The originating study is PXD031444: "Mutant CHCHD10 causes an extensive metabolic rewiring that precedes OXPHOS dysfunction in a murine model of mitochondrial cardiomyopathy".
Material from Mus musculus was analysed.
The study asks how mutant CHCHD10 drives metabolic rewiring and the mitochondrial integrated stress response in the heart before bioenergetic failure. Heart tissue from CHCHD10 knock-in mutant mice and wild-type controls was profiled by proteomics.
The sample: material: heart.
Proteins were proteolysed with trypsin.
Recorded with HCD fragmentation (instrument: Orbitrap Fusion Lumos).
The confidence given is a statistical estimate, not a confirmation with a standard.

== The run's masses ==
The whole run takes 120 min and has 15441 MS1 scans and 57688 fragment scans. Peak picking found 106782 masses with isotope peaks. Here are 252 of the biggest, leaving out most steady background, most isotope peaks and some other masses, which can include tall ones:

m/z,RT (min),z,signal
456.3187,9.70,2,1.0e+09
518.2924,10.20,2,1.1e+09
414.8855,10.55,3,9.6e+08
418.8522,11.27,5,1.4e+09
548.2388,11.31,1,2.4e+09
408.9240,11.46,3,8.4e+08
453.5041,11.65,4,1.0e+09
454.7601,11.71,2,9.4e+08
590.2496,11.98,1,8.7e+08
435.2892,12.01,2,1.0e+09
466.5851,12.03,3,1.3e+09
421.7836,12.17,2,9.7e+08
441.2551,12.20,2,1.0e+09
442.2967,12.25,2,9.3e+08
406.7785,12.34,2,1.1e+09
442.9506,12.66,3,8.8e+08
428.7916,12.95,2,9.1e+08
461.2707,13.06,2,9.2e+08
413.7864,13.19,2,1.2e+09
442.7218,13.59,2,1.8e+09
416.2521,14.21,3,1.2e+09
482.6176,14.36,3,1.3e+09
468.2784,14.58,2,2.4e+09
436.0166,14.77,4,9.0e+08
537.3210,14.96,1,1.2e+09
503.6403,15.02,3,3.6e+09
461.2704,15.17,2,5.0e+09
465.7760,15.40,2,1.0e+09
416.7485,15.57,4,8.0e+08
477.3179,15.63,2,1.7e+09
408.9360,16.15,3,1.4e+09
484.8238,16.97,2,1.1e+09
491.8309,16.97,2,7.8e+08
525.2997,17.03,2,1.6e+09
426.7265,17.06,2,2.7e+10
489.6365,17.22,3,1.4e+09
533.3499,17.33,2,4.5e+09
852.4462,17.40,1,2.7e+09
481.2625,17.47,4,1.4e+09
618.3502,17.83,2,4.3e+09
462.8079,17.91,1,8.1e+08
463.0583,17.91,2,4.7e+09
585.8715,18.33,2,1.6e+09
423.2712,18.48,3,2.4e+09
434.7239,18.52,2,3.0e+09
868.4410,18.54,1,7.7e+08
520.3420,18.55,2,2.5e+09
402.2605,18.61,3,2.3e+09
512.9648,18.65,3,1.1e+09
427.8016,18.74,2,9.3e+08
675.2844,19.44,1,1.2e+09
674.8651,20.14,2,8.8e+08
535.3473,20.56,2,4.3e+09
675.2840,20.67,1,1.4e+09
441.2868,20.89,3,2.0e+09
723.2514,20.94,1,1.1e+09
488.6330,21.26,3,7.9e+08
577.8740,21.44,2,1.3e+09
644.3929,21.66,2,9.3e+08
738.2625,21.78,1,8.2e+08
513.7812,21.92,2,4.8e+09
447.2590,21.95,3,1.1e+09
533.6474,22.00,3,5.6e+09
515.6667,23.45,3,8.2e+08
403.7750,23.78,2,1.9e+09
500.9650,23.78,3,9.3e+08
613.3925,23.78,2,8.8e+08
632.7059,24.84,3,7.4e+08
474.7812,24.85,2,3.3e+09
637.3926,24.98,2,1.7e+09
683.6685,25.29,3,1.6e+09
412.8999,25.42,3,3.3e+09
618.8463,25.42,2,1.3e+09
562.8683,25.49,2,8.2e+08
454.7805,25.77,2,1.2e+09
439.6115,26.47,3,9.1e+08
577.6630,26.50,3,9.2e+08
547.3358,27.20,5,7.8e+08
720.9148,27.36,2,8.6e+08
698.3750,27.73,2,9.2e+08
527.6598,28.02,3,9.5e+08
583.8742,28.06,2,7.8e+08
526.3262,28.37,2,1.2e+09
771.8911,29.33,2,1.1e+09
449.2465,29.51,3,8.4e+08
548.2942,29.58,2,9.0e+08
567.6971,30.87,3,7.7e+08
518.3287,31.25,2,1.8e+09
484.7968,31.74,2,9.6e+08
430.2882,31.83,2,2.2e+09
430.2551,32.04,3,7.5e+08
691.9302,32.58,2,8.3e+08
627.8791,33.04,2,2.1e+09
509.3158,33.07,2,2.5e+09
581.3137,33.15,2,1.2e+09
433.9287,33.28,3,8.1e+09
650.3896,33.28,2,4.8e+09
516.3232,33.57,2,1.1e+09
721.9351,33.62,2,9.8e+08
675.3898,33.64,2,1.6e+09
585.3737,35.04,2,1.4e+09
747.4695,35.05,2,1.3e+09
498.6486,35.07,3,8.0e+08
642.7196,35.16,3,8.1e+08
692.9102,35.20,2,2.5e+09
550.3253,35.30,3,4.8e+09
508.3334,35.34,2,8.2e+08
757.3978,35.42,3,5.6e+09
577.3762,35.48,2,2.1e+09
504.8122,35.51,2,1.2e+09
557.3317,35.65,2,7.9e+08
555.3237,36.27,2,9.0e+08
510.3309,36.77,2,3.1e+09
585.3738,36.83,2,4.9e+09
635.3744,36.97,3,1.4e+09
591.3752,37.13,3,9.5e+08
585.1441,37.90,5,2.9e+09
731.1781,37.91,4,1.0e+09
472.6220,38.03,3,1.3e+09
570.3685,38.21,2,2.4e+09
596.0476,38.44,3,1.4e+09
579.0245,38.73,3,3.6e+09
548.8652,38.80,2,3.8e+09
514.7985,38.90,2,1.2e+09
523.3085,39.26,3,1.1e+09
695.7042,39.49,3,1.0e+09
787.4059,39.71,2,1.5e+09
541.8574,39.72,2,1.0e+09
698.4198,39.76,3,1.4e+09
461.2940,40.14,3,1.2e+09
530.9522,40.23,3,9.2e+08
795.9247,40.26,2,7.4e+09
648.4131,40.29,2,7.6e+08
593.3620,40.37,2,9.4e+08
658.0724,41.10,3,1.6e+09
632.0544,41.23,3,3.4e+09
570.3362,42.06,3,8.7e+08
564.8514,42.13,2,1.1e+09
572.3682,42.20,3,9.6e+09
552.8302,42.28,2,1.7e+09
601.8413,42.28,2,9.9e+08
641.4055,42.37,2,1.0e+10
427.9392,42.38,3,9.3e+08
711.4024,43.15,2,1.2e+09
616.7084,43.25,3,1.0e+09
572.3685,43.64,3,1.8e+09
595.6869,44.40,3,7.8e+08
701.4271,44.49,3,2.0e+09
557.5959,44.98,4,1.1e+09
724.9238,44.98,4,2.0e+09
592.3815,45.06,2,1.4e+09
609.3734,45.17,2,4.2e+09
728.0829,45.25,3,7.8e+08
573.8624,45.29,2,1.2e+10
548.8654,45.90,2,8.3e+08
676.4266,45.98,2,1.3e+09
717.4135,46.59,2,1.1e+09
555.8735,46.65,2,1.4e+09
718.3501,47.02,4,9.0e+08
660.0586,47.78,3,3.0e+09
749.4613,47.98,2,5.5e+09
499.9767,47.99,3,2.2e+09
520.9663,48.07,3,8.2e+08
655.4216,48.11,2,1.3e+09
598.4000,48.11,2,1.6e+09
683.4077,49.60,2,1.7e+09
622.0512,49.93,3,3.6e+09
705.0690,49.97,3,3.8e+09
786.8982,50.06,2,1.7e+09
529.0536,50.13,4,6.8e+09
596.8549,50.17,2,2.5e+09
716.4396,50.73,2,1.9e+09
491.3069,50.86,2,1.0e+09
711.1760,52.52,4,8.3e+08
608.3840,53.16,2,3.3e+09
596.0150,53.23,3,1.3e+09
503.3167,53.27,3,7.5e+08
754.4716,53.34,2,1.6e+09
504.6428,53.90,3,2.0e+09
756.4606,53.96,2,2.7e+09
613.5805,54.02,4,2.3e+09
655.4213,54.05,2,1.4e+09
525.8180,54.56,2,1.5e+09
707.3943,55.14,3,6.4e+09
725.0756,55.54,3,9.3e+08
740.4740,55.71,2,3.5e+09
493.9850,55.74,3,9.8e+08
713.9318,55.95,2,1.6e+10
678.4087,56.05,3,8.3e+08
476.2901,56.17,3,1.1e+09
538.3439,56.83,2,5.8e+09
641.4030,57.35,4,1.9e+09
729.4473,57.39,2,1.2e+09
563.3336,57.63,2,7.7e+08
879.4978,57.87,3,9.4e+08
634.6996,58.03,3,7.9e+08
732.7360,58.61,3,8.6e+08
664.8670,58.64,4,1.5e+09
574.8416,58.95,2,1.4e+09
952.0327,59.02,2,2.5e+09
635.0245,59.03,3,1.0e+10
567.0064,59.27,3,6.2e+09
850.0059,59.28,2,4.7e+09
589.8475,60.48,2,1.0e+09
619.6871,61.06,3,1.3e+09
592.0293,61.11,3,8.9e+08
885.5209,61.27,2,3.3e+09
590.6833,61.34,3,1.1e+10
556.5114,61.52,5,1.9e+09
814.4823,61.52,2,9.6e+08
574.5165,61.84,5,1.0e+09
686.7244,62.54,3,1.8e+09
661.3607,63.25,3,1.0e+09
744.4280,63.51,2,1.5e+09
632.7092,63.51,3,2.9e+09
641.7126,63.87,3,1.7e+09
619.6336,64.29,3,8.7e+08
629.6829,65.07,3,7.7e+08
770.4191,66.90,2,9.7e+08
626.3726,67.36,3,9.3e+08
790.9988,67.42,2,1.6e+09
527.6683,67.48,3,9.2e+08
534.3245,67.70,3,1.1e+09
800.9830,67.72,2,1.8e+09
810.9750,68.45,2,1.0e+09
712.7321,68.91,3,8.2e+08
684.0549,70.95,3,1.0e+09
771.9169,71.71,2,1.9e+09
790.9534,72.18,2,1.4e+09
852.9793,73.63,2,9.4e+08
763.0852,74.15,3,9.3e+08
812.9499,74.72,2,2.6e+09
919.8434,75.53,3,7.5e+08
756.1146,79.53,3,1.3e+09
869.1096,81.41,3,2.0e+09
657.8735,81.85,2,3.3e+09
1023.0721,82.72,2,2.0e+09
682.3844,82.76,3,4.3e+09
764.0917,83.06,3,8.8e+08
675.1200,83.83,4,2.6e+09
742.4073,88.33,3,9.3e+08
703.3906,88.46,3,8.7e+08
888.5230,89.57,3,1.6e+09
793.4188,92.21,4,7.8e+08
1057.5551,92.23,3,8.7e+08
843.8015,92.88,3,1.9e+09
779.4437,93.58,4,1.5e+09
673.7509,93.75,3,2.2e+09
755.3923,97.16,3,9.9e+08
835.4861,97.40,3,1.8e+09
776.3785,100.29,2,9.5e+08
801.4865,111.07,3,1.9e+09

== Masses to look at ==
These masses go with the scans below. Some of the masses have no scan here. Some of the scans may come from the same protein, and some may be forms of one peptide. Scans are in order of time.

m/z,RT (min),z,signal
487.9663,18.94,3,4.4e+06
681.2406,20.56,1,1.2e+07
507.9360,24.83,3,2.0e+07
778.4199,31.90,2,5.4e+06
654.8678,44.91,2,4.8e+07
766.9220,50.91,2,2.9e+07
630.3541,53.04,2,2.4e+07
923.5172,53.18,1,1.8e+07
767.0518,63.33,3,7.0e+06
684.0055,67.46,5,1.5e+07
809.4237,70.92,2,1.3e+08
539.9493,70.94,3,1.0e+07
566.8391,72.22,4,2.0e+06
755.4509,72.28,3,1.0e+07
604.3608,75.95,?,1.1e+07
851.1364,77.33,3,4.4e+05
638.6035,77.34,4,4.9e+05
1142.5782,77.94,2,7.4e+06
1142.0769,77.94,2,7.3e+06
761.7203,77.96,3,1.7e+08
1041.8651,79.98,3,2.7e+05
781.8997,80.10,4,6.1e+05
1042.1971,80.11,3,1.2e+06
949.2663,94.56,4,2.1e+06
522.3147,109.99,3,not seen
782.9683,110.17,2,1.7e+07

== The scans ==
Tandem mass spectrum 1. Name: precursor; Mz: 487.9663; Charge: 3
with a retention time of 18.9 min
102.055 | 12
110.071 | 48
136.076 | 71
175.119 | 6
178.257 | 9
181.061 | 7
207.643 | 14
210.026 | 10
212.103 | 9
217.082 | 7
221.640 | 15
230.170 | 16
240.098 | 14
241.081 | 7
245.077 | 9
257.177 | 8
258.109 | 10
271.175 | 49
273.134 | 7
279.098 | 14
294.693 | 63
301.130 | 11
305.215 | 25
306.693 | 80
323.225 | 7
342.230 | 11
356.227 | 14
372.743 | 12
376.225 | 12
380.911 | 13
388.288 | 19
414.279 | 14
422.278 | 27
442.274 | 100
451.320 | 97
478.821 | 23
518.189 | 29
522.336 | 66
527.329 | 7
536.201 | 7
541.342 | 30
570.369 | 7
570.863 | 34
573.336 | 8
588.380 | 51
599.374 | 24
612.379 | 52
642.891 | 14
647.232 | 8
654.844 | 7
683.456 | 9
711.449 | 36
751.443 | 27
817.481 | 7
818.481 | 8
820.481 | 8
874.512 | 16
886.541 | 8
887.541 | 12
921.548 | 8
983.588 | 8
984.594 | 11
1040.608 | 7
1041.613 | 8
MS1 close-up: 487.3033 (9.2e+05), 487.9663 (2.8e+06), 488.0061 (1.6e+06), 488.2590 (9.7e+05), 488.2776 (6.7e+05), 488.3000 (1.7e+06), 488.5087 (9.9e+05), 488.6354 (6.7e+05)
ID: [TMTpro]-HVAVYHK[TMTpro]
Confidence: 0.99
Protein: Carnitine O-palmitoyltransferase 1, muscle isoform (Cpt1b, Q924X2)
Peaks accounted for: 451.32 y1+ | 588.38 y2+ | 294.69 y2++ | 751.44 y3+ | 376.23 y3++ | 921.55 y5+ | 442.27 b1+ | 221.64 b1++ | 541.34 b2+ | 271.18 b2++ | 612.38 b3+ | 306.69 b3++ | 711.45 b4+ | 356.23 b4++ | 874.51 b5+ | 570.37 y2-H2O+ | 414.28 a1+ | 683.46 a4+ | 273.13 internal-YH-CO | 301.13 internal-YH | 110.07 immonium H | 136.08 immonium Y | 305.22 tag ion

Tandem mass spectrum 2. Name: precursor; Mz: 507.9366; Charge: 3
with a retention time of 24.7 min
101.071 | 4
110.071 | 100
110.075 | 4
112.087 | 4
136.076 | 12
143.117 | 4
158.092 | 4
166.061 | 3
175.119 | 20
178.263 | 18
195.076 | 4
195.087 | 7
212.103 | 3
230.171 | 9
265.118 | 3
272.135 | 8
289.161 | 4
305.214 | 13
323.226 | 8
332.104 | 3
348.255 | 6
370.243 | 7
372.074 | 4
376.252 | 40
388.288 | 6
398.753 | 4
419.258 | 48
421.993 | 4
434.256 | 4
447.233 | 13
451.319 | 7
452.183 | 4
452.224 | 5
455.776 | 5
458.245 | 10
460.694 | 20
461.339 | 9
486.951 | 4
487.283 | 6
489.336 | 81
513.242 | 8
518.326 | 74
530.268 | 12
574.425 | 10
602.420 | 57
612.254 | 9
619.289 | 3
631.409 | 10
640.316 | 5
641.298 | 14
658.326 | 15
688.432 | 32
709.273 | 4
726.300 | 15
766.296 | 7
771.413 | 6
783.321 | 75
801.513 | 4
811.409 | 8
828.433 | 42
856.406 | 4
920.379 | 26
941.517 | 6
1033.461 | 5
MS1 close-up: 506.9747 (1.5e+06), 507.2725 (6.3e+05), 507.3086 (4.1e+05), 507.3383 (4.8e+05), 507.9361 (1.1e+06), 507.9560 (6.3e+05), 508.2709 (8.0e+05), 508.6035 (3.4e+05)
ID: [TMTpro]-ALLHGNC[Carbamidomethyl]YNR
Confidence: 0.99
Protein: Carnitine O-palmitoyltransferase 1, muscle isoform (Cpt1b, Q924X2)
Peaks accounted for: 175.12 y1+ | 289.16 y2+ | 452.22 y3+ | 612.25 y4+ | 726.30 y5+ | 783.32 y6+ | 920.38 y7+ | 460.69 y7++ | 1033.46 y8+ | 376.25 b1+ | 489.34 b2+ | 602.42 b3+ | 370.24 b4++ | 398.75 b5++ | 455.78 b6++ | 158.09 y1-NH3+ | 272.14 y2-NH3+ | 709.27 y5-NH3+ | 766.30 y6-NH3+ | 452.18 y7-NH3++ | 348.26 a1+ | 461.34 a2+ | 574.43 a3+ | 195.09 internal-HG | 332.10 internal-GNC[Carbamidomethyl] | 110.07 immonium H | 112.09 immonium R-NH3 | 136.08 immonium Y | 305.21 tag ion

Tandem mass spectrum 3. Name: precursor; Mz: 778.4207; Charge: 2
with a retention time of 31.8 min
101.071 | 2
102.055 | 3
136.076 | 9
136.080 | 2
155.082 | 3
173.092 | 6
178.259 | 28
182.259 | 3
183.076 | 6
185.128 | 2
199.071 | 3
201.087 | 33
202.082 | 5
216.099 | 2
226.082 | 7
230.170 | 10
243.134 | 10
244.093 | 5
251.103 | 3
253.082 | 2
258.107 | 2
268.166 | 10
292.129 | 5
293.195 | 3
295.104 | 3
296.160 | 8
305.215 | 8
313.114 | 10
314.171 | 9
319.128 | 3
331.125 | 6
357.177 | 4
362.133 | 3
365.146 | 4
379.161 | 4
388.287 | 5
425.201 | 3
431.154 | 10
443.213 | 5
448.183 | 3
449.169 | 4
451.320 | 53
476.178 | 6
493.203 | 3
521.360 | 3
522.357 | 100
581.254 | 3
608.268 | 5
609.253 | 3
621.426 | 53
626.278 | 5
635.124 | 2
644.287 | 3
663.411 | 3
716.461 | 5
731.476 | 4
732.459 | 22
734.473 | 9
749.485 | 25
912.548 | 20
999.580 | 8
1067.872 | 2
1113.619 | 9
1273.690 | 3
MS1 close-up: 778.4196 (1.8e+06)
ID: EAIENSYQVAK[TMTpro]
Confidence: 0.99
Protein: Carnitine O-palmitoyltransferase 1, muscle isoform (Cpt1b, Q924X2)
Peaks accounted for: 451.32 y1+ | 522.36 y2+ | 621.43 y3+ | 749.49 y4+ | 912.55 y5+ | 999.58 y6+ | 1113.62 y7+ | 201.09 b2+ | 314.17 b3+ | 443.21 b4+ | 644.29 b6+ | 731.48 y4-H2O+ | 732.46 y4-NH3+ | 183.08 b2-H2O+ | 296.16 b3-H2O+ | 425.20 b4-H2O+ | 626.28 b6-H2O+ | 102.06 a1+ | 173.09 a2+ | 185.13 internal-AI | 202.08 internal-NS | 216.10 internal-EN-CO | 226.08 internal-EN-H2O | 243.13 internal-IE | 244.09 internal-EN | 251.10 internal-SY | 292.13 internal-YQ | 313.11 internal-ENS-H2O | 331.13 internal-ENS | 357.18 internal-IEN | 365.15 internal-NSY | 379.16 internal-SYQ | 493.20 internal-NSYQ | 101.07 immonium Q | 136.08 immonium Y | 305.22 tag ion

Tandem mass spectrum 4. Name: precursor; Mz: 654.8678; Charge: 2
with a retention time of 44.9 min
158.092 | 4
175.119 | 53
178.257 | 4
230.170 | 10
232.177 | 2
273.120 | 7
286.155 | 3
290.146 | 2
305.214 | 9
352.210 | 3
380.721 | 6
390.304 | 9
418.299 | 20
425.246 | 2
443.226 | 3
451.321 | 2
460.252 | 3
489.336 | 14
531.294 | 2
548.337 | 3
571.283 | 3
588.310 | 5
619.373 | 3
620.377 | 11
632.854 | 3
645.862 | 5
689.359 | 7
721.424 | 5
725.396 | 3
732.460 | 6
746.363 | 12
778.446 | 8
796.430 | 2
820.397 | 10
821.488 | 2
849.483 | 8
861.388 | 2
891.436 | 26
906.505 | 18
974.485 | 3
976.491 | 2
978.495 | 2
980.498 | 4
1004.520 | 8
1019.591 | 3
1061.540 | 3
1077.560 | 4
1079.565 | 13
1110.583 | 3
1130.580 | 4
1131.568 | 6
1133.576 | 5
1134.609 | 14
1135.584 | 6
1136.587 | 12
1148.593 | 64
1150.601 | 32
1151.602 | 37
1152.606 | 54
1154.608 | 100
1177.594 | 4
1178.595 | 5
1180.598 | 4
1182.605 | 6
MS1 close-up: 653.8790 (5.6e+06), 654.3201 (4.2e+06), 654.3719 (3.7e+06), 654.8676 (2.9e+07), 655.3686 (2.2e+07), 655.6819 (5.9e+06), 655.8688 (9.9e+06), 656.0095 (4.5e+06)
ID: [TMTpro]-LAMTGAGIDR
Confidence: 0.99
Protein: Carnitine O-palmitoyltransferase 1, muscle isoform (Cpt1b, Q924X2) (or a close relative)
Peaks accounted for: 175.12 y1+ | 290.15 y2+ | 460.25 y4+ | 531.29 y5+ | 588.31 y6+ | 689.36 y7+ | 820.40 y8+ | 891.44 y9+ | 418.30 b1+ | 489.34 b2+ | 620.38 b3+ | 721.42 b4+ | 778.45 b5+ | 849.48 b6+ | 906.51 b7+ | 1019.59 b8+ | 1134.61 b9+ | 158.09 y1-NH3+ | 273.12 y2-NH3+ | 443.23 y4-NH3+ | 571.28 y6-NH3+ | 390.30 a1+ | 821.49 a6+ | 645.86 precursor-H2O++ | 305.21 tag ion

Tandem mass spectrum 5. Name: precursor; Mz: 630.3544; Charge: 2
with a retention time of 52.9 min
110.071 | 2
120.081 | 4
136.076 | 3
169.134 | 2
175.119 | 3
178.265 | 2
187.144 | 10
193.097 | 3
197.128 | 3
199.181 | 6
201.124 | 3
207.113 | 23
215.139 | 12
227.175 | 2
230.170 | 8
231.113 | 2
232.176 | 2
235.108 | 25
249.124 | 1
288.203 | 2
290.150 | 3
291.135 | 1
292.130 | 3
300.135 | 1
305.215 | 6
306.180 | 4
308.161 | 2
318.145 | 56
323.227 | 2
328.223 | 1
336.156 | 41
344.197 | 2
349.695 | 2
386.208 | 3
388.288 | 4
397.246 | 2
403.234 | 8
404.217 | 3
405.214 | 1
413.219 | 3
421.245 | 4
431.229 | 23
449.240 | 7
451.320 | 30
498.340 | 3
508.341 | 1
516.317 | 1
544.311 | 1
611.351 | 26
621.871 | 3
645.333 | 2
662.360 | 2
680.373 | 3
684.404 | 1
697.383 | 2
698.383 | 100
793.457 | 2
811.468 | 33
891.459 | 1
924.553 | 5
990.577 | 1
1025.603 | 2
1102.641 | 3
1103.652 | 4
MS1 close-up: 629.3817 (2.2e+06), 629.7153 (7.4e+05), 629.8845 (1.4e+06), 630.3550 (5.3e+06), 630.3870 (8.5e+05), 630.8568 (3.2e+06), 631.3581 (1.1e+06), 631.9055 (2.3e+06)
ID: SFTLISC[Carbamidomethyl]K[TMTpro]
Confidence: 0.99
Protein: Carnitine O-palmitoyltransferase 1, muscle isoform (Cpt1b, Q924X2)
Peaks accounted for: 451.32 y1+ | 611.35 y2+ | 698.38 y3+ | 811.47 y4+ | 924.55 y5+ | 1025.60 y6+ | 235.11 b2+ | 336.16 b3+ | 449.24 b4+ | 680.37 y3-H2O+ | 793.46 y4-H2O+ | 318.15 b3-H2O+ | 431.23 b4-H2O+ | 544.31 b5-H2O+ | 207.11 a2+ | 308.16 a3+ | 421.25 a4+ | 187.14 internal-TL-CO | 197.13 internal-TL-H2O | 199.18 internal-LI-CO | 201.12 internal-IS | 215.14 internal-TL | 227.18 internal-LI | 231.11 internal-FT-H2O | 249.12 internal-FT | 328.22 internal-TLI | 120.08 immonium F | 305.22 tag ion

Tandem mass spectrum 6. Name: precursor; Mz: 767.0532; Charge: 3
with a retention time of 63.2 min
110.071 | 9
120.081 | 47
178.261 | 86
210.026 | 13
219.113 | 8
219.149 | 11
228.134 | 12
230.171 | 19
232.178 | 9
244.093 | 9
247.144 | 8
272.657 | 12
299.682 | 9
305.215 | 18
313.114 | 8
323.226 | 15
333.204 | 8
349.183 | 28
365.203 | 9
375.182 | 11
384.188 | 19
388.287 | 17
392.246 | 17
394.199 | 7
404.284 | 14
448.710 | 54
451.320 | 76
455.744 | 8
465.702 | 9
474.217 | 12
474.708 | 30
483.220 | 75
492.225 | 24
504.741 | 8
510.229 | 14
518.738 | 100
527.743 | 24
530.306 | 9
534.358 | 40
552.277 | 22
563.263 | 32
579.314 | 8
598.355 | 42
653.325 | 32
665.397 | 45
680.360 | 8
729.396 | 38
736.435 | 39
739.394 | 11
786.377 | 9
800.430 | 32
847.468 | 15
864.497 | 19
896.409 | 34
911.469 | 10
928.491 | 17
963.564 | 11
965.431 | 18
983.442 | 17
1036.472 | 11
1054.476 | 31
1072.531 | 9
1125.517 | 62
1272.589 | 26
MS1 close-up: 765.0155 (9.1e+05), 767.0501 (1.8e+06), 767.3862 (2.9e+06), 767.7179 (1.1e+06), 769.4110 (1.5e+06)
ID: [TMTpro]-SC[Carbamidomethyl]TNESAAFVQAMM[Oxidation]K[TMTpro]
Confidence: 0.99
Protein: Carnitine O-palmitoyltransferase 1, muscle isoform (Cpt1b, Q924X2)
Peaks accounted for: 451.32 y1+ | 598.36 y2+ | 299.68 y2++ | 729.40 y3+ | 365.20 y3++ | 800.43 y4+ | 928.49 y5+ | 392.25 b1+ | 552.28 b2+ | 653.33 b3+ | 896.41 b5+ | 983.44 b6+ | 1054.48 b7+ | 1125.52 b8+ | 1272.59 b9+ | 534.36 y2-CH4SO+ | 665.40 y3-CH4SO+ | 333.20 y3-CH4SO++ | 736.44 y4-CH4SO+ | 864.50 y5-CH4SO+ | 911.47 y5-NH3+ | 963.56 y6-CH4SO+ | 965.43 b6-H2O+ | 1036.47 b7-H2O+ | 120.08 immonium F | 305.22 tag ion

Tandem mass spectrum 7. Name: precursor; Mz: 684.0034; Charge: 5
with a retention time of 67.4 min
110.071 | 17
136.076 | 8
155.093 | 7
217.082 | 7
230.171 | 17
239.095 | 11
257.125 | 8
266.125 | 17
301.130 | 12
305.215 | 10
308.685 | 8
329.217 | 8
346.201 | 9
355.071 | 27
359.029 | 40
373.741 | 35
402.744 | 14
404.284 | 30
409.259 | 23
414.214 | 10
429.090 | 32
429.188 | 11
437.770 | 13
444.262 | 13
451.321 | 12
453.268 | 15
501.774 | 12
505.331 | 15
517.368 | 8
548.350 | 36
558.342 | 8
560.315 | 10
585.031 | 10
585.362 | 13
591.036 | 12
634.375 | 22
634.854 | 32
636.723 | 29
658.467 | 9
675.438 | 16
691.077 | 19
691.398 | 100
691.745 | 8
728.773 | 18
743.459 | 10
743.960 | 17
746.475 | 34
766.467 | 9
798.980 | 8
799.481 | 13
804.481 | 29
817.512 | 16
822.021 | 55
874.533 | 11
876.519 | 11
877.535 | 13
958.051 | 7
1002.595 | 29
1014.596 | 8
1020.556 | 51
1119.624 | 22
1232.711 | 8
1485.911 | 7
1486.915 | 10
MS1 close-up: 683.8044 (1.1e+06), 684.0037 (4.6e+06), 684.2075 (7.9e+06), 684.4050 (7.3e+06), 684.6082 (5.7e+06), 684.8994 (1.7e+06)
ID: [TMTpro]-VTEGLTDVILYHQPDDK[TMTpro]K[TMTpro]K[TMTpro]
Confidence: 0.99
Protein: Heterogeneous nuclear ribonucleoprotein Q (Syncrip, Q7TMK9)
Peaks accounted for: 451.32 y1+ | 658.47 y3++ | 822.02 y6++ | 548.35 y6+++ | 591.04 y7+++ | 636.72 y8+++ | 691.08 y9+++ | 728.77 y10+++ | 766.47 y11+++ | 404.28 b1+ | 505.33 b2+ | 634.38 b3+ | 691.40 b4+ | 804.48 b5+ | 1020.56 b7+ | 1119.62 b8+ | 1232.71 b9+ | 877.54 y7-NH3++ | 217.08 internal-TD | 266.13 internal-HQ | 301.13 internal-YH | 414.21 internal-LYH | 429.19 internal-YHQ | 110.07 immonium H | 136.08 immonium Y | 305.22 tag ion

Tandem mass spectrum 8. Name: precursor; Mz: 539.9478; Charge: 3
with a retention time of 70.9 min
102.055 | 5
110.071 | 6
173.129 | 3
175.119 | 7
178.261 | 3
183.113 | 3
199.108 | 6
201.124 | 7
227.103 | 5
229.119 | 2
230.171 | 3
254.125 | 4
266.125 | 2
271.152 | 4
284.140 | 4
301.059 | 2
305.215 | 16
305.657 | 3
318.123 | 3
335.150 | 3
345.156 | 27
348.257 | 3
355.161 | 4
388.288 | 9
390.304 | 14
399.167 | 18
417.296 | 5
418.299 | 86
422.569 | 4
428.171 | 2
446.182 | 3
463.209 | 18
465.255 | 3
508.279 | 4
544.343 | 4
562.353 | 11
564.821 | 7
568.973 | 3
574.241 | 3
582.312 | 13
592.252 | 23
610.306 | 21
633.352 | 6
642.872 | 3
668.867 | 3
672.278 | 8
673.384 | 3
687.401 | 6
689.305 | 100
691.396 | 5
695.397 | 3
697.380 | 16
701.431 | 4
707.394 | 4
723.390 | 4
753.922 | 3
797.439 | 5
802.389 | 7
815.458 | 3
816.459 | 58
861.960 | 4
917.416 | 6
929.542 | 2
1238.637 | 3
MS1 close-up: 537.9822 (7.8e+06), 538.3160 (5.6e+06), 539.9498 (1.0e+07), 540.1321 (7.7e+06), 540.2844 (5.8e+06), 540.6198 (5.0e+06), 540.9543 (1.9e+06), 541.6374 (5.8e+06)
ID: [TMTpro]-LPWDIPEQC[Carbamidomethyl]R
Confidence: 0.90
Protein: Carnitine O-palmitoyltransferase 1, muscle isoform (Cpt1b, Q924X2)
Peaks accounted for: 175.12 y1+ | 335.15 y2+ | 463.21 y3+ | 592.25 y4+ | 689.31 y5+ | 345.16 y5++ | 802.39 y6+ | 917.42 y7+ | 418.30 b1+ | 701.43 b3+ | 816.46 b4+ | 929.54 b5+ | 318.12 y2-NH3+ | 446.18 y3-NH3+ | 574.24 y4-H2O+ | 672.28 y5-NH3+ | 390.30 a1+ | 199.11 internal-PE-CO | 201.12 internal-DI-CO | 227.10 internal-PE | 229.12 internal-DI | 284.14 internal-PW | 355.16 internal-PEQ | 399.17 internal-PWD | 102.06 immonium E | 305.22 tag ion

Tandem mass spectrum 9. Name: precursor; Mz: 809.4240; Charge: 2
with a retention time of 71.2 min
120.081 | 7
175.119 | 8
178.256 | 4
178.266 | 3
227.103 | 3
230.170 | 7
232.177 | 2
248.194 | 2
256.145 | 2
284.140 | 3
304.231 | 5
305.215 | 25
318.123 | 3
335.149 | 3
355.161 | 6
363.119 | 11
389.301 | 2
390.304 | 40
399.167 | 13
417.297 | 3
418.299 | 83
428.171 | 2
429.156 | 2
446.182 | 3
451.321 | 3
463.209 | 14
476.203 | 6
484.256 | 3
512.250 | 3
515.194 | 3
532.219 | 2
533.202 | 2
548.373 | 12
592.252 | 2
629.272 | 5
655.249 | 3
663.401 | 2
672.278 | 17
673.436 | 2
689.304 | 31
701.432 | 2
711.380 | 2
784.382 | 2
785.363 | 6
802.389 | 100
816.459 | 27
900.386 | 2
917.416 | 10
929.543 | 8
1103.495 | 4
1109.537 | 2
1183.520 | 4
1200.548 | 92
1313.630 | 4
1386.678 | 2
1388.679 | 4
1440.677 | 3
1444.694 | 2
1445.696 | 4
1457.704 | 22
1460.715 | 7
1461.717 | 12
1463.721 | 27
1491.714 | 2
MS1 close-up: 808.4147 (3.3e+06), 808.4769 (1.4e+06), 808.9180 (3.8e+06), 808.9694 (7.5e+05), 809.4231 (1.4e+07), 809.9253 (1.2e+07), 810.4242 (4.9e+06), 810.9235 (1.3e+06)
The same neutral mass as scan 8, at another charge and at about the same time. Recurring here: scan 8's b5+, y1+, y2+, y3+, y4+, y5+, y6+ and y7+.
ID: [TMTpro]-LPWDIPEQC[Carbamidomethyl]R
Confidence: 0.99
Protein: Carnitine O-palmitoyltransferase 1, muscle isoform (Cpt1b, Q924X2)
Peaks accounted for: 175.12 y1+ | 335.15 y2+ | 463.21 y3+ | 592.25 y4+ | 689.30 y5+ | 802.39 y6+ | 917.42 y7+ | 1103.50 y8+ | 1200.55 y9+ | 418.30 b1+ | 701.43 b3+ | 816.46 b4+ | 929.54 b5+ | 318.12 y2-NH3+ | 446.18 y3-NH3+ | 672.28 y5-NH3+ | 784.38 y6-H2O+ | 785.36 y6-NH3+ | 900.39 y7-NH3+ | 1183.52 y9-NH3+ | 390.30 a1+ | 673.44 a3+ | 227.10 internal-PE | 256.15 internal-PW-CO | 284.14 internal-PW | 355.16 internal-PEQ | 399.17 internal-PWD | 512.25 internal-PWDI | 515.19 internal-PEQC[Carbamidomethyl] | 305.22 tag ion

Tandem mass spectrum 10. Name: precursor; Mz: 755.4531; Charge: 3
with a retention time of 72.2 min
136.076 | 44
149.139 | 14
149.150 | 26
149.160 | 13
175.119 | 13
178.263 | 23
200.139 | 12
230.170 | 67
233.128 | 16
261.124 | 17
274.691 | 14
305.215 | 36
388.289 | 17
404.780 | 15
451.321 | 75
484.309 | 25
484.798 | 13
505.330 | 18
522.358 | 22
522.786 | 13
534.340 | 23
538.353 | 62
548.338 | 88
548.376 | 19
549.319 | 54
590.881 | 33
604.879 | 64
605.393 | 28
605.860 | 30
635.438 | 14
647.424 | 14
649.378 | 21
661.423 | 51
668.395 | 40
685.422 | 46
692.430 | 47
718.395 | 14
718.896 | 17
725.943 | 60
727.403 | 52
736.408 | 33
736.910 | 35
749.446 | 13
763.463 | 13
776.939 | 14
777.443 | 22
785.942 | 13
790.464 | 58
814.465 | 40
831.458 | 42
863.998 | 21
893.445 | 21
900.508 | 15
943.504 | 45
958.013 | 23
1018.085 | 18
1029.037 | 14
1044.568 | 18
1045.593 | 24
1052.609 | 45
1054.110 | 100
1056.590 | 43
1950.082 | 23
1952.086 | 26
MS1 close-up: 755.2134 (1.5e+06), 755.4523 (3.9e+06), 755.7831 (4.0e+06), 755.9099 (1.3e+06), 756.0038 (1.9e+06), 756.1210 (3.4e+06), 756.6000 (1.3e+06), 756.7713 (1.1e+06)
ID: [TMTpro]-TK[TMTpro]EQILEEFSK[TMTpro]
Confidence: 0.99
Protein: Heterogeneous nuclear ribonucleoprotein Q (Syncrip, Q7TMK9)
Peaks accounted for: 451.32 y1+ | 538.35 y2+ | 685.42 y3+ | 814.47 y4+ | 943.50 y5+ | 1056.59 y6+ | 649.38 y8++ | 484.31 b3++ | 548.34 b4++ | 604.88 b5++ | 661.42 b6++ | 725.94 b7++ | 790.46 b8++ | 864.00 b9++ | 668.40 y3-NH3+ | 749.45 precursor-H2O+++ | 305.22 tag ion

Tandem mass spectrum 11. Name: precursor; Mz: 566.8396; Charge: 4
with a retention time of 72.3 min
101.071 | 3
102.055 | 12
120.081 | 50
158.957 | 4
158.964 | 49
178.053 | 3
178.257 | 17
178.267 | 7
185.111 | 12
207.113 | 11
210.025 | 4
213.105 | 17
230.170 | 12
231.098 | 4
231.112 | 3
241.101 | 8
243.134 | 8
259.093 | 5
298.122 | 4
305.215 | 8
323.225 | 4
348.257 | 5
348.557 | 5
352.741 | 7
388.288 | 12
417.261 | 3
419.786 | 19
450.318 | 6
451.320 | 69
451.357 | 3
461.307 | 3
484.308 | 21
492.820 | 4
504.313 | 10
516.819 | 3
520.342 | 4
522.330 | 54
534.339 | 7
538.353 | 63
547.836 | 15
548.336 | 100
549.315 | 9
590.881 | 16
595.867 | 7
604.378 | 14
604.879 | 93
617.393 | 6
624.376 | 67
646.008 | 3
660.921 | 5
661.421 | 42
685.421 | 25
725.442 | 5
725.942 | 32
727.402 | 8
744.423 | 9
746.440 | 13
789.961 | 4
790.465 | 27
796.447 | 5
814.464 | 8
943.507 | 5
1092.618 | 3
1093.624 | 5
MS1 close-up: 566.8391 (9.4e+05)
The same neutral mass as scan 10, at another charge and at about the same time. Recurring here: that scan's b6++, b7++, b8++, y1+, y2+, y3+, y4+ and y5+.
ID: [TMTpro]-TK[TMTpro]EQILEEFSK[TMTpro]
Confidence: 0.99
Protein: Heterogeneous nuclear ribonucleoprotein Q (Syncrip, Q7TMK9)
Peaks accounted for: 451.32 y1+ | 538.35 y2+ | 685.42 y3+ | 814.46 y4+ | 943.51 y5+ | 419.79 b2++ | 484.31 b3++ | 548.34 b4++ | 604.88 b5++ | 661.42 b6++ | 725.94 b7++ | 790.47 b8++ | 520.34 y2-H2O+ | 796.45 y4-H2O+ | 231.10 internal-EE-CO | 243.13 internal-LE | 259.09 internal-EE | 101.07 immonium Q | 102.06 immonium E | 120.08 immonium F | 305.22 tag ion

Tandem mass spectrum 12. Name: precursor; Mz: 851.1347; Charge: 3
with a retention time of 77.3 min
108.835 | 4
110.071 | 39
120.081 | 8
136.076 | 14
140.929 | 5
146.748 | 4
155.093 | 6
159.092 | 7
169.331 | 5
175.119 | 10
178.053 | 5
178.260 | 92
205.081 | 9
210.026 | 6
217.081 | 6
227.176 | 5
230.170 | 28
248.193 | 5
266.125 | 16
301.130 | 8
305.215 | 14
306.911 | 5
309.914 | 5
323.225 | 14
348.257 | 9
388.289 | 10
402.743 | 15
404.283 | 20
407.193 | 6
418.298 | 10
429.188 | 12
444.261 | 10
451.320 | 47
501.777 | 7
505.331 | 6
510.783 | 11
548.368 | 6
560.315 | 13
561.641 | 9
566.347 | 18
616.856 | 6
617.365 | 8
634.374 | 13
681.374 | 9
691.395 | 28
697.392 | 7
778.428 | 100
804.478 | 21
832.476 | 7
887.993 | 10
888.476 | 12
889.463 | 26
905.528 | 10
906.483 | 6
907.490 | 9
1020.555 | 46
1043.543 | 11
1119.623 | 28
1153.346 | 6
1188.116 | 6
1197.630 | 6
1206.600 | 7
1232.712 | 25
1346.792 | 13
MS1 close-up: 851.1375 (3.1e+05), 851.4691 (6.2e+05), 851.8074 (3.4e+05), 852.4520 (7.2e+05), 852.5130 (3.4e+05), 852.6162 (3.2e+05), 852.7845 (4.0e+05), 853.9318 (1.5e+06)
Compared with scan 7, the neutral mass is about 864.60 Da lighter. The peaks in common include that scan's b2+, b3+, b4+, b5+, b7+, b8+, b9+ and y1+.
ID: [TMTpro]-VTEGLTDVILYHQPDDK[TMTpro]
Confidence: 0.99
Protein: Heterogeneous nuclear ribonucleoprotein Q (Syncrip, Q7TMK9)
Peaks accounted for: 451.32 y1+ | 566.35 y2+ | 681.37 y3+ | 778.43 y4+ | 906.48 y5+ | 1043.54 y6+ | 1206.60 y7+ | 404.28 b1+ | 505.33 b2+ | 634.37 b3+ | 691.40 b4+ | 804.48 b5+ | 905.53 b6+ | 1020.56 b7+ | 1119.62 b8+ | 1232.71 b9+ | 888.48 y5-H2O+ | 889.46 y5-NH3+ | 217.08 internal-TD | 227.18 internal-IL | 266.13 internal-HQ | 301.13 internal-YH | 429.19 internal-YHQ | 110.07 immonium H | 136.08 immonium Y | 305.22 tag ion

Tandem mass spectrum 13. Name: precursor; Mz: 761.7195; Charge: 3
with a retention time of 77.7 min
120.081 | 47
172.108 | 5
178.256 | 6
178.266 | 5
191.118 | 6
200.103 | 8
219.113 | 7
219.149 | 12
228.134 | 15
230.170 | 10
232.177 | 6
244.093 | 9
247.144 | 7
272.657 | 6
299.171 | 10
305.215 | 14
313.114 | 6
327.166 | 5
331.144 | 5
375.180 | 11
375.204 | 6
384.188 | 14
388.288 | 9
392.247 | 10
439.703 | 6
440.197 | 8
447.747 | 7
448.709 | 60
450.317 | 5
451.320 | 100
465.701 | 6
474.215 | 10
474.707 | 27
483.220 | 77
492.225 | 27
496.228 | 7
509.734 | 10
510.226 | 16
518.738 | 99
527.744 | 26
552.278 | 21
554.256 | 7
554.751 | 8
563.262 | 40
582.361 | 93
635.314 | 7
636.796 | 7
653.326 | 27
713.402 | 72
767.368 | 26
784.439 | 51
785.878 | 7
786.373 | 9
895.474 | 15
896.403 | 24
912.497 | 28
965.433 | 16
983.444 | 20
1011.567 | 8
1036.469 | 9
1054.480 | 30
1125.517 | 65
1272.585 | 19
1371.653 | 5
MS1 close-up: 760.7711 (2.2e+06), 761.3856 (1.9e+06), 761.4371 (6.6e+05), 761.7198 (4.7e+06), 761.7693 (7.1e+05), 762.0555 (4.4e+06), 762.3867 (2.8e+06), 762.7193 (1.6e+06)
Compared with scan 6, the neutral mass is about 16.00 Da lighter. Recurring here: scan 6's b2+, b3+, b5+, b6+, b7+, b8+, b9+ and y1+. Shifted by that mass: that scan's y2+ to 582.36, y3+ to 713.40, y4+ to 784.44, y5+ to 912.50.
ID: [TMTpro]-SC[Carbamidomethyl]TNESAAFVQAMMK[TMTpro]
Confidence: 0.99
Protein: Carnitine O-palmitoyltransferase 1, muscle isoform (Cpt1b, Q924X2)
Peaks accounted for: 451.32 y1+ | 582.36 y2+ | 713.40 y3+ | 784.44 y4+ | 912.50 y5+ | 1011.57 y6+ | 392.25 b1+ | 552.28 b2+ | 653.33 b3+ | 767.37 b4+ | 896.40 b5+ | 983.44 b6+ | 1054.48 b7+ | 1125.52 b8+ | 1272.59 b9+ | 1371.65 b10+ | 895.47 y5-NH3+ | 635.31 b3-H2O+ | 965.43 b6-H2O+ | 1036.47 b7-H2O+ | 172.11 internal-QA-CO | 191.12 internal-AF-CO | 200.10 internal-QA | 219.11 internal-AF | 219.15 internal-FV-CO | 228.13 internal-VQ | 244.09 internal-NE | 247.14 internal-FV | 299.17 internal-VQA | 331.14 internal-QAM | 375.20 internal-FVQ | 120.08 immonium F | 305.22 tag ion

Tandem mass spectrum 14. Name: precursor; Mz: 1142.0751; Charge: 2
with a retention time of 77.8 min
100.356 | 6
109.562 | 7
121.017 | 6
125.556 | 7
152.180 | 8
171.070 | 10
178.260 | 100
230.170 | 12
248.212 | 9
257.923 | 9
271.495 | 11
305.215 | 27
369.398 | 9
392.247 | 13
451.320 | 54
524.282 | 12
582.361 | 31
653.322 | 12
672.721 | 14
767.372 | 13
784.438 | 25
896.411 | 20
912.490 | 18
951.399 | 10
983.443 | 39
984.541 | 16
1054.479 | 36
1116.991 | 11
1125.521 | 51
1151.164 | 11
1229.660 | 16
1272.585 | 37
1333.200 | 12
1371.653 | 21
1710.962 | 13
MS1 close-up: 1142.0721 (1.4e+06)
Same neutral mass as scan 13, in a different charge state and at about the same time. Shared peaks include scan 13's b7+, b8+, b9+, b10+, y1+, y2+, y4+ and y5+.
ID: [TMTpro]-SC[Carbamidomethyl]TNESAAFVQAMMK[TMTpro]
Confidence: 0.99
Protein: Carnitine O-palmitoyltransferase 1, muscle isoform (Cpt1b, Q924X2)
Peaks accounted for: 451.32 y1+ | 582.36 y2+ | 784.44 y4+ | 912.49 y5+ | 1229.66 y8+ | 392.25 b1+ | 653.32 b3+ | 767.37 b4+ | 896.41 b5+ | 983.44 b6+ | 1054.48 b7+ | 1125.52 b8+ | 1272.59 b9+ | 1371.65 b10+ | 524.28 a2+ | 305.22 tag ion

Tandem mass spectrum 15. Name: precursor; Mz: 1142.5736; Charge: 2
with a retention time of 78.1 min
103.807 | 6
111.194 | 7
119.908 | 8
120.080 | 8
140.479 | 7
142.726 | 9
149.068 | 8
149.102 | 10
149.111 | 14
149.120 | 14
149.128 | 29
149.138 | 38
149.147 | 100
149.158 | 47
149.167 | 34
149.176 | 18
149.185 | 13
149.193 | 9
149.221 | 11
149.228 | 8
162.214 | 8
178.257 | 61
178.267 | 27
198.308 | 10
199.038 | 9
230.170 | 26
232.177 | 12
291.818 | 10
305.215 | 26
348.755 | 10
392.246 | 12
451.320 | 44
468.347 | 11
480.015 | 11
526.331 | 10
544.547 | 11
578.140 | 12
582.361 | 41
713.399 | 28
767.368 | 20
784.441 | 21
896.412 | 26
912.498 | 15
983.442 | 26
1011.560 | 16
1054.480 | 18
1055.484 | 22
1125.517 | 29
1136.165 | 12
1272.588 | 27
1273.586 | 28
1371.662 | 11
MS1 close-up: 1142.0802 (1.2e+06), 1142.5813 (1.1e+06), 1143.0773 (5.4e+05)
ID: [TMTpro]-SC[Carbamidomethyl]TNESAAFVQAMMK[TMTpro] isolated at M+1
Confidence: 0.99
Protein: Carnitine O-palmitoyltransferase 1, muscle isoform (Cpt1b, Q924X2)
Peaks accounted for: 451.32 y1+ | 582.36 y2+ | 713.40 y3+ | 784.44 y4+ | 912.50 y5+ | 1011.56 y6+ | 392.25 b1+ | 767.37 b4+ | 896.41 b5+ | 983.44 b6+ | 1054.48 b7+ | 1125.52 b8+ | 1272.59 b9+ | 1371.66 b10+ | 120.08 immonium F | 305.22 tag ion | 1055.48 b7+ isotope | 1273.59 b9+ isotope

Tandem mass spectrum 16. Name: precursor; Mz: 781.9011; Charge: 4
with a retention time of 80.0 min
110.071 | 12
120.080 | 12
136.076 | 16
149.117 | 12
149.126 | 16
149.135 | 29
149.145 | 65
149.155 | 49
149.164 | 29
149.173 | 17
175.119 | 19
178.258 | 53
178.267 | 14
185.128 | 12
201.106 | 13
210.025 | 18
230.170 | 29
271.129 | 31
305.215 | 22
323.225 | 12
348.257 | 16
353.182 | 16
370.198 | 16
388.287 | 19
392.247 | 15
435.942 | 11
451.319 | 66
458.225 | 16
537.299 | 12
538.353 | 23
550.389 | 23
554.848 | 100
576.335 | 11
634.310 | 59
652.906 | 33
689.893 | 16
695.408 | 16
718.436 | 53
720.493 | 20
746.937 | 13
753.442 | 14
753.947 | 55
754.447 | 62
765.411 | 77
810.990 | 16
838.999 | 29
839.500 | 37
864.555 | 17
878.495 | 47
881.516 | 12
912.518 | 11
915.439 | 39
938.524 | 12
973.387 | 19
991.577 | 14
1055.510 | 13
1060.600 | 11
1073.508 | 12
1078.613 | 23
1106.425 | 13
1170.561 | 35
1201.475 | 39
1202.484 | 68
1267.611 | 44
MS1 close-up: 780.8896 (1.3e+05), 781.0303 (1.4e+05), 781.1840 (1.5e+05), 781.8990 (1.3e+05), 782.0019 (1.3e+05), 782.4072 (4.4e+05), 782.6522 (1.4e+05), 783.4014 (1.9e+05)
ID: [TMTpro]-EEIK[TMTpro]PVMALGM[Oxidation]VPMC[Carbamidomethyl]SYQMER isolated at M+1
Confidence: 0.90
Protein: Carnitine O-palmitoyltransferase 1, muscle isoform (Cpt1b, Q924X2)
Peaks accounted for: 175.12 y1+ | 973.39 y7+ | 1201.48 y9+ | 554.85 b4++ | 652.91 b6++ | 718.44 b7++ | 753.95 b8++ | 839.00 b10++ | 912.52 b11++ | 136.08 immonium Y | 305.22 tag ion | 754.45 b8++ isotope | 839.50 b10++ isotope | 1202.48 y9+ isotope

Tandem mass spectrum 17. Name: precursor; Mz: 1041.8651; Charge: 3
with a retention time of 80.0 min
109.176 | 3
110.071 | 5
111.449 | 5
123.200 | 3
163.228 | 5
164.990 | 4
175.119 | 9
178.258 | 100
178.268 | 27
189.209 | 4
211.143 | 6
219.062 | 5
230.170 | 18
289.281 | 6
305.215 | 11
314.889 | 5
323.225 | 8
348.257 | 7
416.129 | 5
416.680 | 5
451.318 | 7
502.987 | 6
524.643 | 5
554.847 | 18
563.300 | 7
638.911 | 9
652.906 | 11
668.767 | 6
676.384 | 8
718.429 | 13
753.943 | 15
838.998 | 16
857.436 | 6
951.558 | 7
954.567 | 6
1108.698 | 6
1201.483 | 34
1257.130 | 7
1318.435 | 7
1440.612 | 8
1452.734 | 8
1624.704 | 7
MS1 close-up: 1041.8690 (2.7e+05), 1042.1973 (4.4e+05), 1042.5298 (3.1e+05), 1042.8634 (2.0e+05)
ID: [TMTpro]-EEIK[TMTpro]PVMALGM[Oxidation]VPMC[Carbamidomethyl]SYQMER
Confidence: 0.90
Protein: Carnitine O-palmitoyltransferase 1, muscle isoform (Cpt1b, Q924X2)
Peaks accounted for: 175.12 y1+ | 1201.48 y9+ | 563.30 b2+ | 676.38 b3+ | 554.85 b4++ | 652.91 b6++ | 718.43 b7++ | 753.94 b8++ | 839.00 b10++ | 1440.61 y12-CH4SO+ | 305.22 tag ion

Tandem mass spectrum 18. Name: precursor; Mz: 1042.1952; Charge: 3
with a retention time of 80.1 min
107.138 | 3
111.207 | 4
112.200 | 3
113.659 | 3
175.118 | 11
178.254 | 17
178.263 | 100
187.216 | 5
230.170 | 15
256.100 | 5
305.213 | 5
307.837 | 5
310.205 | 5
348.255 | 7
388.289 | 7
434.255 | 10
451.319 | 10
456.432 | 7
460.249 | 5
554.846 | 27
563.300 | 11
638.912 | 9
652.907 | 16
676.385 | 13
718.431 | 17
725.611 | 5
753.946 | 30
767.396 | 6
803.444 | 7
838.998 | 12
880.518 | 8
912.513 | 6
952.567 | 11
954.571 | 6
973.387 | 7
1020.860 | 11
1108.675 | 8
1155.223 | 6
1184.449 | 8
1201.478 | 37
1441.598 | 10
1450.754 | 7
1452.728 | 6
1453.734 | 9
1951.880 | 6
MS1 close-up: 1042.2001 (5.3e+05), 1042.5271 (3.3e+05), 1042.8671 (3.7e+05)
ID: [TMTpro]-EEIK[TMTpro]PVMALGM[Oxidation]VPMC[Carbamidomethyl]SYQMER isolated at M+1
Confidence: 0.99
Protein: Carnitine O-palmitoyltransferase 1, muscle isoform (Cpt1b, Q924X2)
Peaks accounted for: 175.12 y1+ | 973.39 y7+ | 1201.48 y9+ | 434.26 b1+ | 563.30 b2+ | 676.39 b3+ | 1108.68 b4+ | 554.85 b4++ | 652.91 b6++ | 718.43 b7++ | 753.95 b8++ | 839.00 b10++ | 912.51 b11++ | 1184.45 y9-NH3+ | 1951.88 y17-CH4SO+ | 305.21 tag ion

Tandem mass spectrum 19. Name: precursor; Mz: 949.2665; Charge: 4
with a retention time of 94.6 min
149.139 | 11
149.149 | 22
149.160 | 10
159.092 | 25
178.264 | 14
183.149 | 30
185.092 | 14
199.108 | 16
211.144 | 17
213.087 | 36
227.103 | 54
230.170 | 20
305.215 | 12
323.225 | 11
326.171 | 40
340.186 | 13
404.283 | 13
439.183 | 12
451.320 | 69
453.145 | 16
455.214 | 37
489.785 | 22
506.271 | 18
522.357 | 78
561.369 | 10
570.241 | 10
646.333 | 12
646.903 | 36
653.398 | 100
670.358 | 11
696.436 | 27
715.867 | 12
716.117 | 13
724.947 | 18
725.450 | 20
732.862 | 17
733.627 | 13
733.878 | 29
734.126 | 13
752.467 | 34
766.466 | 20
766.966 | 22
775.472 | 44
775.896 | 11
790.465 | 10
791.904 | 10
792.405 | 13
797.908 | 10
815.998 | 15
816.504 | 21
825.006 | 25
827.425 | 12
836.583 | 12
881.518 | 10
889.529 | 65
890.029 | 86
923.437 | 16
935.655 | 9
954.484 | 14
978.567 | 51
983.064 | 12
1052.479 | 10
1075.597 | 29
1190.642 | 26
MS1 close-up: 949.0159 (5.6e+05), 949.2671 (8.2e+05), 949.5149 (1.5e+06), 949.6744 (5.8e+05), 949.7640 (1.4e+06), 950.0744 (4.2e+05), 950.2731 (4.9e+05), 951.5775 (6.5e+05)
ID: [TMTpro]-VK[TMTpro]VWGNVGTVEWADPIEDPDPEVMAK[TMTpro]
Confidence: 0.99
Protein: Heterogeneous nuclear ribonucleoprotein Q (Syncrip, Q7TMK9)
Peaks accounted for: 451.32 y1+ | 522.36 y2+ | 653.40 y3+ | 752.47 y4+ | 978.57 y6+ | 489.79 y6++ | 1190.64 y8+ | 404.28 b1+ | 836.58 b2+ | 935.66 b3+ | 561.37 b4++ | 646.90 b6++ | 696.44 b7++ | 724.95 b8++ | 775.47 b9++ | 825.01 b10++ | 889.53 b11++ | 1075.60 b14++ | 766.47 b9-H2O++ | 816.00 b10-H2O++ | 183.15 internal-PI-CO | 185.09 internal-DP-CO | 199.11 internal-PE-CO | 211.14 internal-PI | 213.09 internal-DP | 227.10 internal-PE | 326.17 internal-DPI | 340.19 internal-PIE | 439.18 internal-PDPE | 455.21 internal-DPIE | 159.09 immonium W | 305.22 tag ion | 725.45 b8++ isotope | 766.97 b9-H2O++ isotope | 816.50 b10-H2O++ isotope | 890.03 b11++ isotope

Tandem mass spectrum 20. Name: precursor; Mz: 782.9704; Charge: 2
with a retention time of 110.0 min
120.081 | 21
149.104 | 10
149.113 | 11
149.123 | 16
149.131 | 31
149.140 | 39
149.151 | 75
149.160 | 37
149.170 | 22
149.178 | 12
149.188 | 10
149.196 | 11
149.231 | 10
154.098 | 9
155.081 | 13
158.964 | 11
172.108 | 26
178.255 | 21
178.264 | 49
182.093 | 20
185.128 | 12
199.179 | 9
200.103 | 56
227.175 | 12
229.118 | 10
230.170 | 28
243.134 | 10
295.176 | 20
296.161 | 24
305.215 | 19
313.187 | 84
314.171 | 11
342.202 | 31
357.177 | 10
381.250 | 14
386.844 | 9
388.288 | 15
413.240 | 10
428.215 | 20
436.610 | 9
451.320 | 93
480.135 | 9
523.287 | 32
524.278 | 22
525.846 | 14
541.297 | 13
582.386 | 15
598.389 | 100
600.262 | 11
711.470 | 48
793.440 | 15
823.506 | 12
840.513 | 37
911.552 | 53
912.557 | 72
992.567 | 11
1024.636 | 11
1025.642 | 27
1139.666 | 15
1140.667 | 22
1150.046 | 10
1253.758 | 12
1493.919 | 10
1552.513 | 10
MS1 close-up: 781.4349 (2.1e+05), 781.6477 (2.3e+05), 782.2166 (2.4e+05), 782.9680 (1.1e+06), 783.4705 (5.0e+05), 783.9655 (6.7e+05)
ID: QALLDIAELFK[TMTpro]
Confidence: 0.99
Protein: Carnitine O-palmitoyltransferase 1, muscle isoform (Cpt1b, Q924X2)
Peaks accounted for: 451.32 y1+ | 598.39 y2+ | 711.47 y3+ | 840.51 y4+ | 911.55 y5+ | 1024.64 y6+ | 1139.67 y7+ | 200.10 b2+ | 313.19 b3+ | 541.30 b5+ | 182.09 b2-H2O+ | 295.18 b3-H2O+ | 296.16 b3-NH3+ | 523.29 b5-H2O+ | 172.11 a2+ | 185.13 internal-AL | 199.18 internal-LL-CO | 227.18 internal-LL | 229.12 internal-LD | 243.13 internal-EL | 314.17 internal-IAE | 342.20 internal-LLD | 413.24 internal-ALLD | 120.08 immonium F | 305.22 tag ion

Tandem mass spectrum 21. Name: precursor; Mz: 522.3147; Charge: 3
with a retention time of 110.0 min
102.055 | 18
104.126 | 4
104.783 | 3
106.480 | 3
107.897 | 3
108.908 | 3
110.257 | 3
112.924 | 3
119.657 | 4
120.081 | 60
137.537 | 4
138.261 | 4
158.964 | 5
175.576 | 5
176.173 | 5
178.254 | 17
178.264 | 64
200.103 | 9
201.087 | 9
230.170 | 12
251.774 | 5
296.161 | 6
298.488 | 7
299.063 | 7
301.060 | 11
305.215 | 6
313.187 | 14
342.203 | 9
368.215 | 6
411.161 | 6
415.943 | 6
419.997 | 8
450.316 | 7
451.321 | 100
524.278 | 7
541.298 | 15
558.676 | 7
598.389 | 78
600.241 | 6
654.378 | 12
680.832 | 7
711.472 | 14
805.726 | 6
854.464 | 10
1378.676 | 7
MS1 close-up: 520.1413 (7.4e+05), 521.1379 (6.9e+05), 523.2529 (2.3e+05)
The same neutral mass as scan 20, in a different charge state and at about the same time. The peaks in common include scan 20's b2+, b3+, b5+, y1+, y2+ and y3+.
ID: QALLDIAELFK[TMTpro]
Confidence: 0.99
Protein: Carnitine O-palmitoyltransferase 1, muscle isoform (Cpt1b, Q924X2)
Peaks accounted for: 451.32 y1+ | 598.39 y2+ | 711.47 y3+ | 200.10 b2+ | 313.19 b3+ | 541.30 b5+ | 654.38 b6+ | 854.46 b8+ | 296.16 b3-NH3+ | 201.09 internal-AE | 342.20 internal-LLD | 102.06 immonium E | 120.08 immonium F | 305.22 tag ion

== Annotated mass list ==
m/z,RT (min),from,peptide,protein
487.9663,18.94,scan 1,[TMTpro]-HVAVYHK[TMTpro],Cpt1b
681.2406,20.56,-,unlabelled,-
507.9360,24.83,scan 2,[TMTpro]-ALLHGNC[Carbamidomethyl]YNR,Cpt1b
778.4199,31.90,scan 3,EAIENSYQVAK[TMTpro],Cpt1b
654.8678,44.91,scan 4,[TMTpro]-LAMTGAGIDR,Cpt1b (or a close relative)
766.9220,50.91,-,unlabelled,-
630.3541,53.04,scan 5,SFTLISC[Carbamidomethyl]K[TMTpro],Cpt1b
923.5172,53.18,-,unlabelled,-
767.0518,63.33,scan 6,[TMTpro]-SC[Carbamidomethyl]TNESAAFVQAMM[Oxidation]K[TMTpro],Cpt1b
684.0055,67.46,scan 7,[TMTpro]-VTEGLTDVILYHQPDDK[TMTpro]K[TMTpro]K[TMTpro],Syncrip
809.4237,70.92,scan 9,[TMTpro]-LPWDIPEQC[Carbamidomethyl]R,Cpt1b
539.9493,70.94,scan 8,[TMTpro]-LPWDIPEQC[Carbamidomethyl]R,Cpt1b
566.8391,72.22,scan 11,[TMTpro]-TK[TMTpro]EQILEEFSK[TMTpro],Syncrip
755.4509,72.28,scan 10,[TMTpro]-TK[TMTpro]EQILEEFSK[TMTpro],Syncrip
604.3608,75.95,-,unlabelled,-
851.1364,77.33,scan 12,[TMTpro]-VTEGLTDVILYHQPDDK[TMTpro],Syncrip
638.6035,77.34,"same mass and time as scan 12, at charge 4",[TMTpro]-VTEGLTDVILYHQPDDK[TMTpro],Syncrip
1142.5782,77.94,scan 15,[TMTpro]-SC[Carbamidomethyl]TNESAAFVQAMMK[TMTpro] isolated at M+1,Cpt1b
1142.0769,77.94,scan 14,[TMTpro]-SC[Carbamidomethyl]TNESAAFVQAMMK[TMTpro],Cpt1b
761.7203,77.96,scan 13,[TMTpro]-SC[Carbamidomethyl]TNESAAFVQAMMK[TMTpro],Cpt1b
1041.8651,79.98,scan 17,[TMTpro]-EEIK[TMTpro]PVMALGM[Oxidation]VPMC[Carbamidomethyl]SYQMER,Cpt1b
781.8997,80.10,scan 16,[TMTpro]-EEIK[TMTpro]PVMALGM[Oxidation]VPMC[Carbamidomethyl]SYQMER isolated at M+1,Cpt1b
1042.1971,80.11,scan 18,[TMTpro]-EEIK[TMTpro]PVMALGM[Oxidation]VPMC[Carbamidomethyl]SYQMER isolated at M+1,Cpt1b
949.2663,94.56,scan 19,[TMTpro]-VK[TMTpro]VWGNVGTVEWADPIEDPDPEVMAK[TMTpro],Syncrip
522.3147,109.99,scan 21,QALLDIAELFK[TMTpro],Cpt1b
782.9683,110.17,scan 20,QALLDIAELFK[TMTpro],Cpt1b

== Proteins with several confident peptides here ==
- Scans 1, 2, 3, 4, 5, 6, 8, 9, 13, 14, 15, 16, 17, 18, 20 and 21: 9 peptides of Carnitine O-palmitoyltransferase 1, muscle isoform (Cpt1b, Q924X2). These scans cover residues 291-311, 334-340, 442-451, 456-463, 518-538, 607-621, 646-655 and 756-766 of its 772 residues. 1 of the peptides could also come from a close relative.
- Scans 7, 10, 11, 12 and 19: 4 peptides of Heterogeneous nuclear ribonucleoprotein Q (Syncrip, Q7TMK9). These scans cover residues 255-284 and 311-336 of its 623 residues.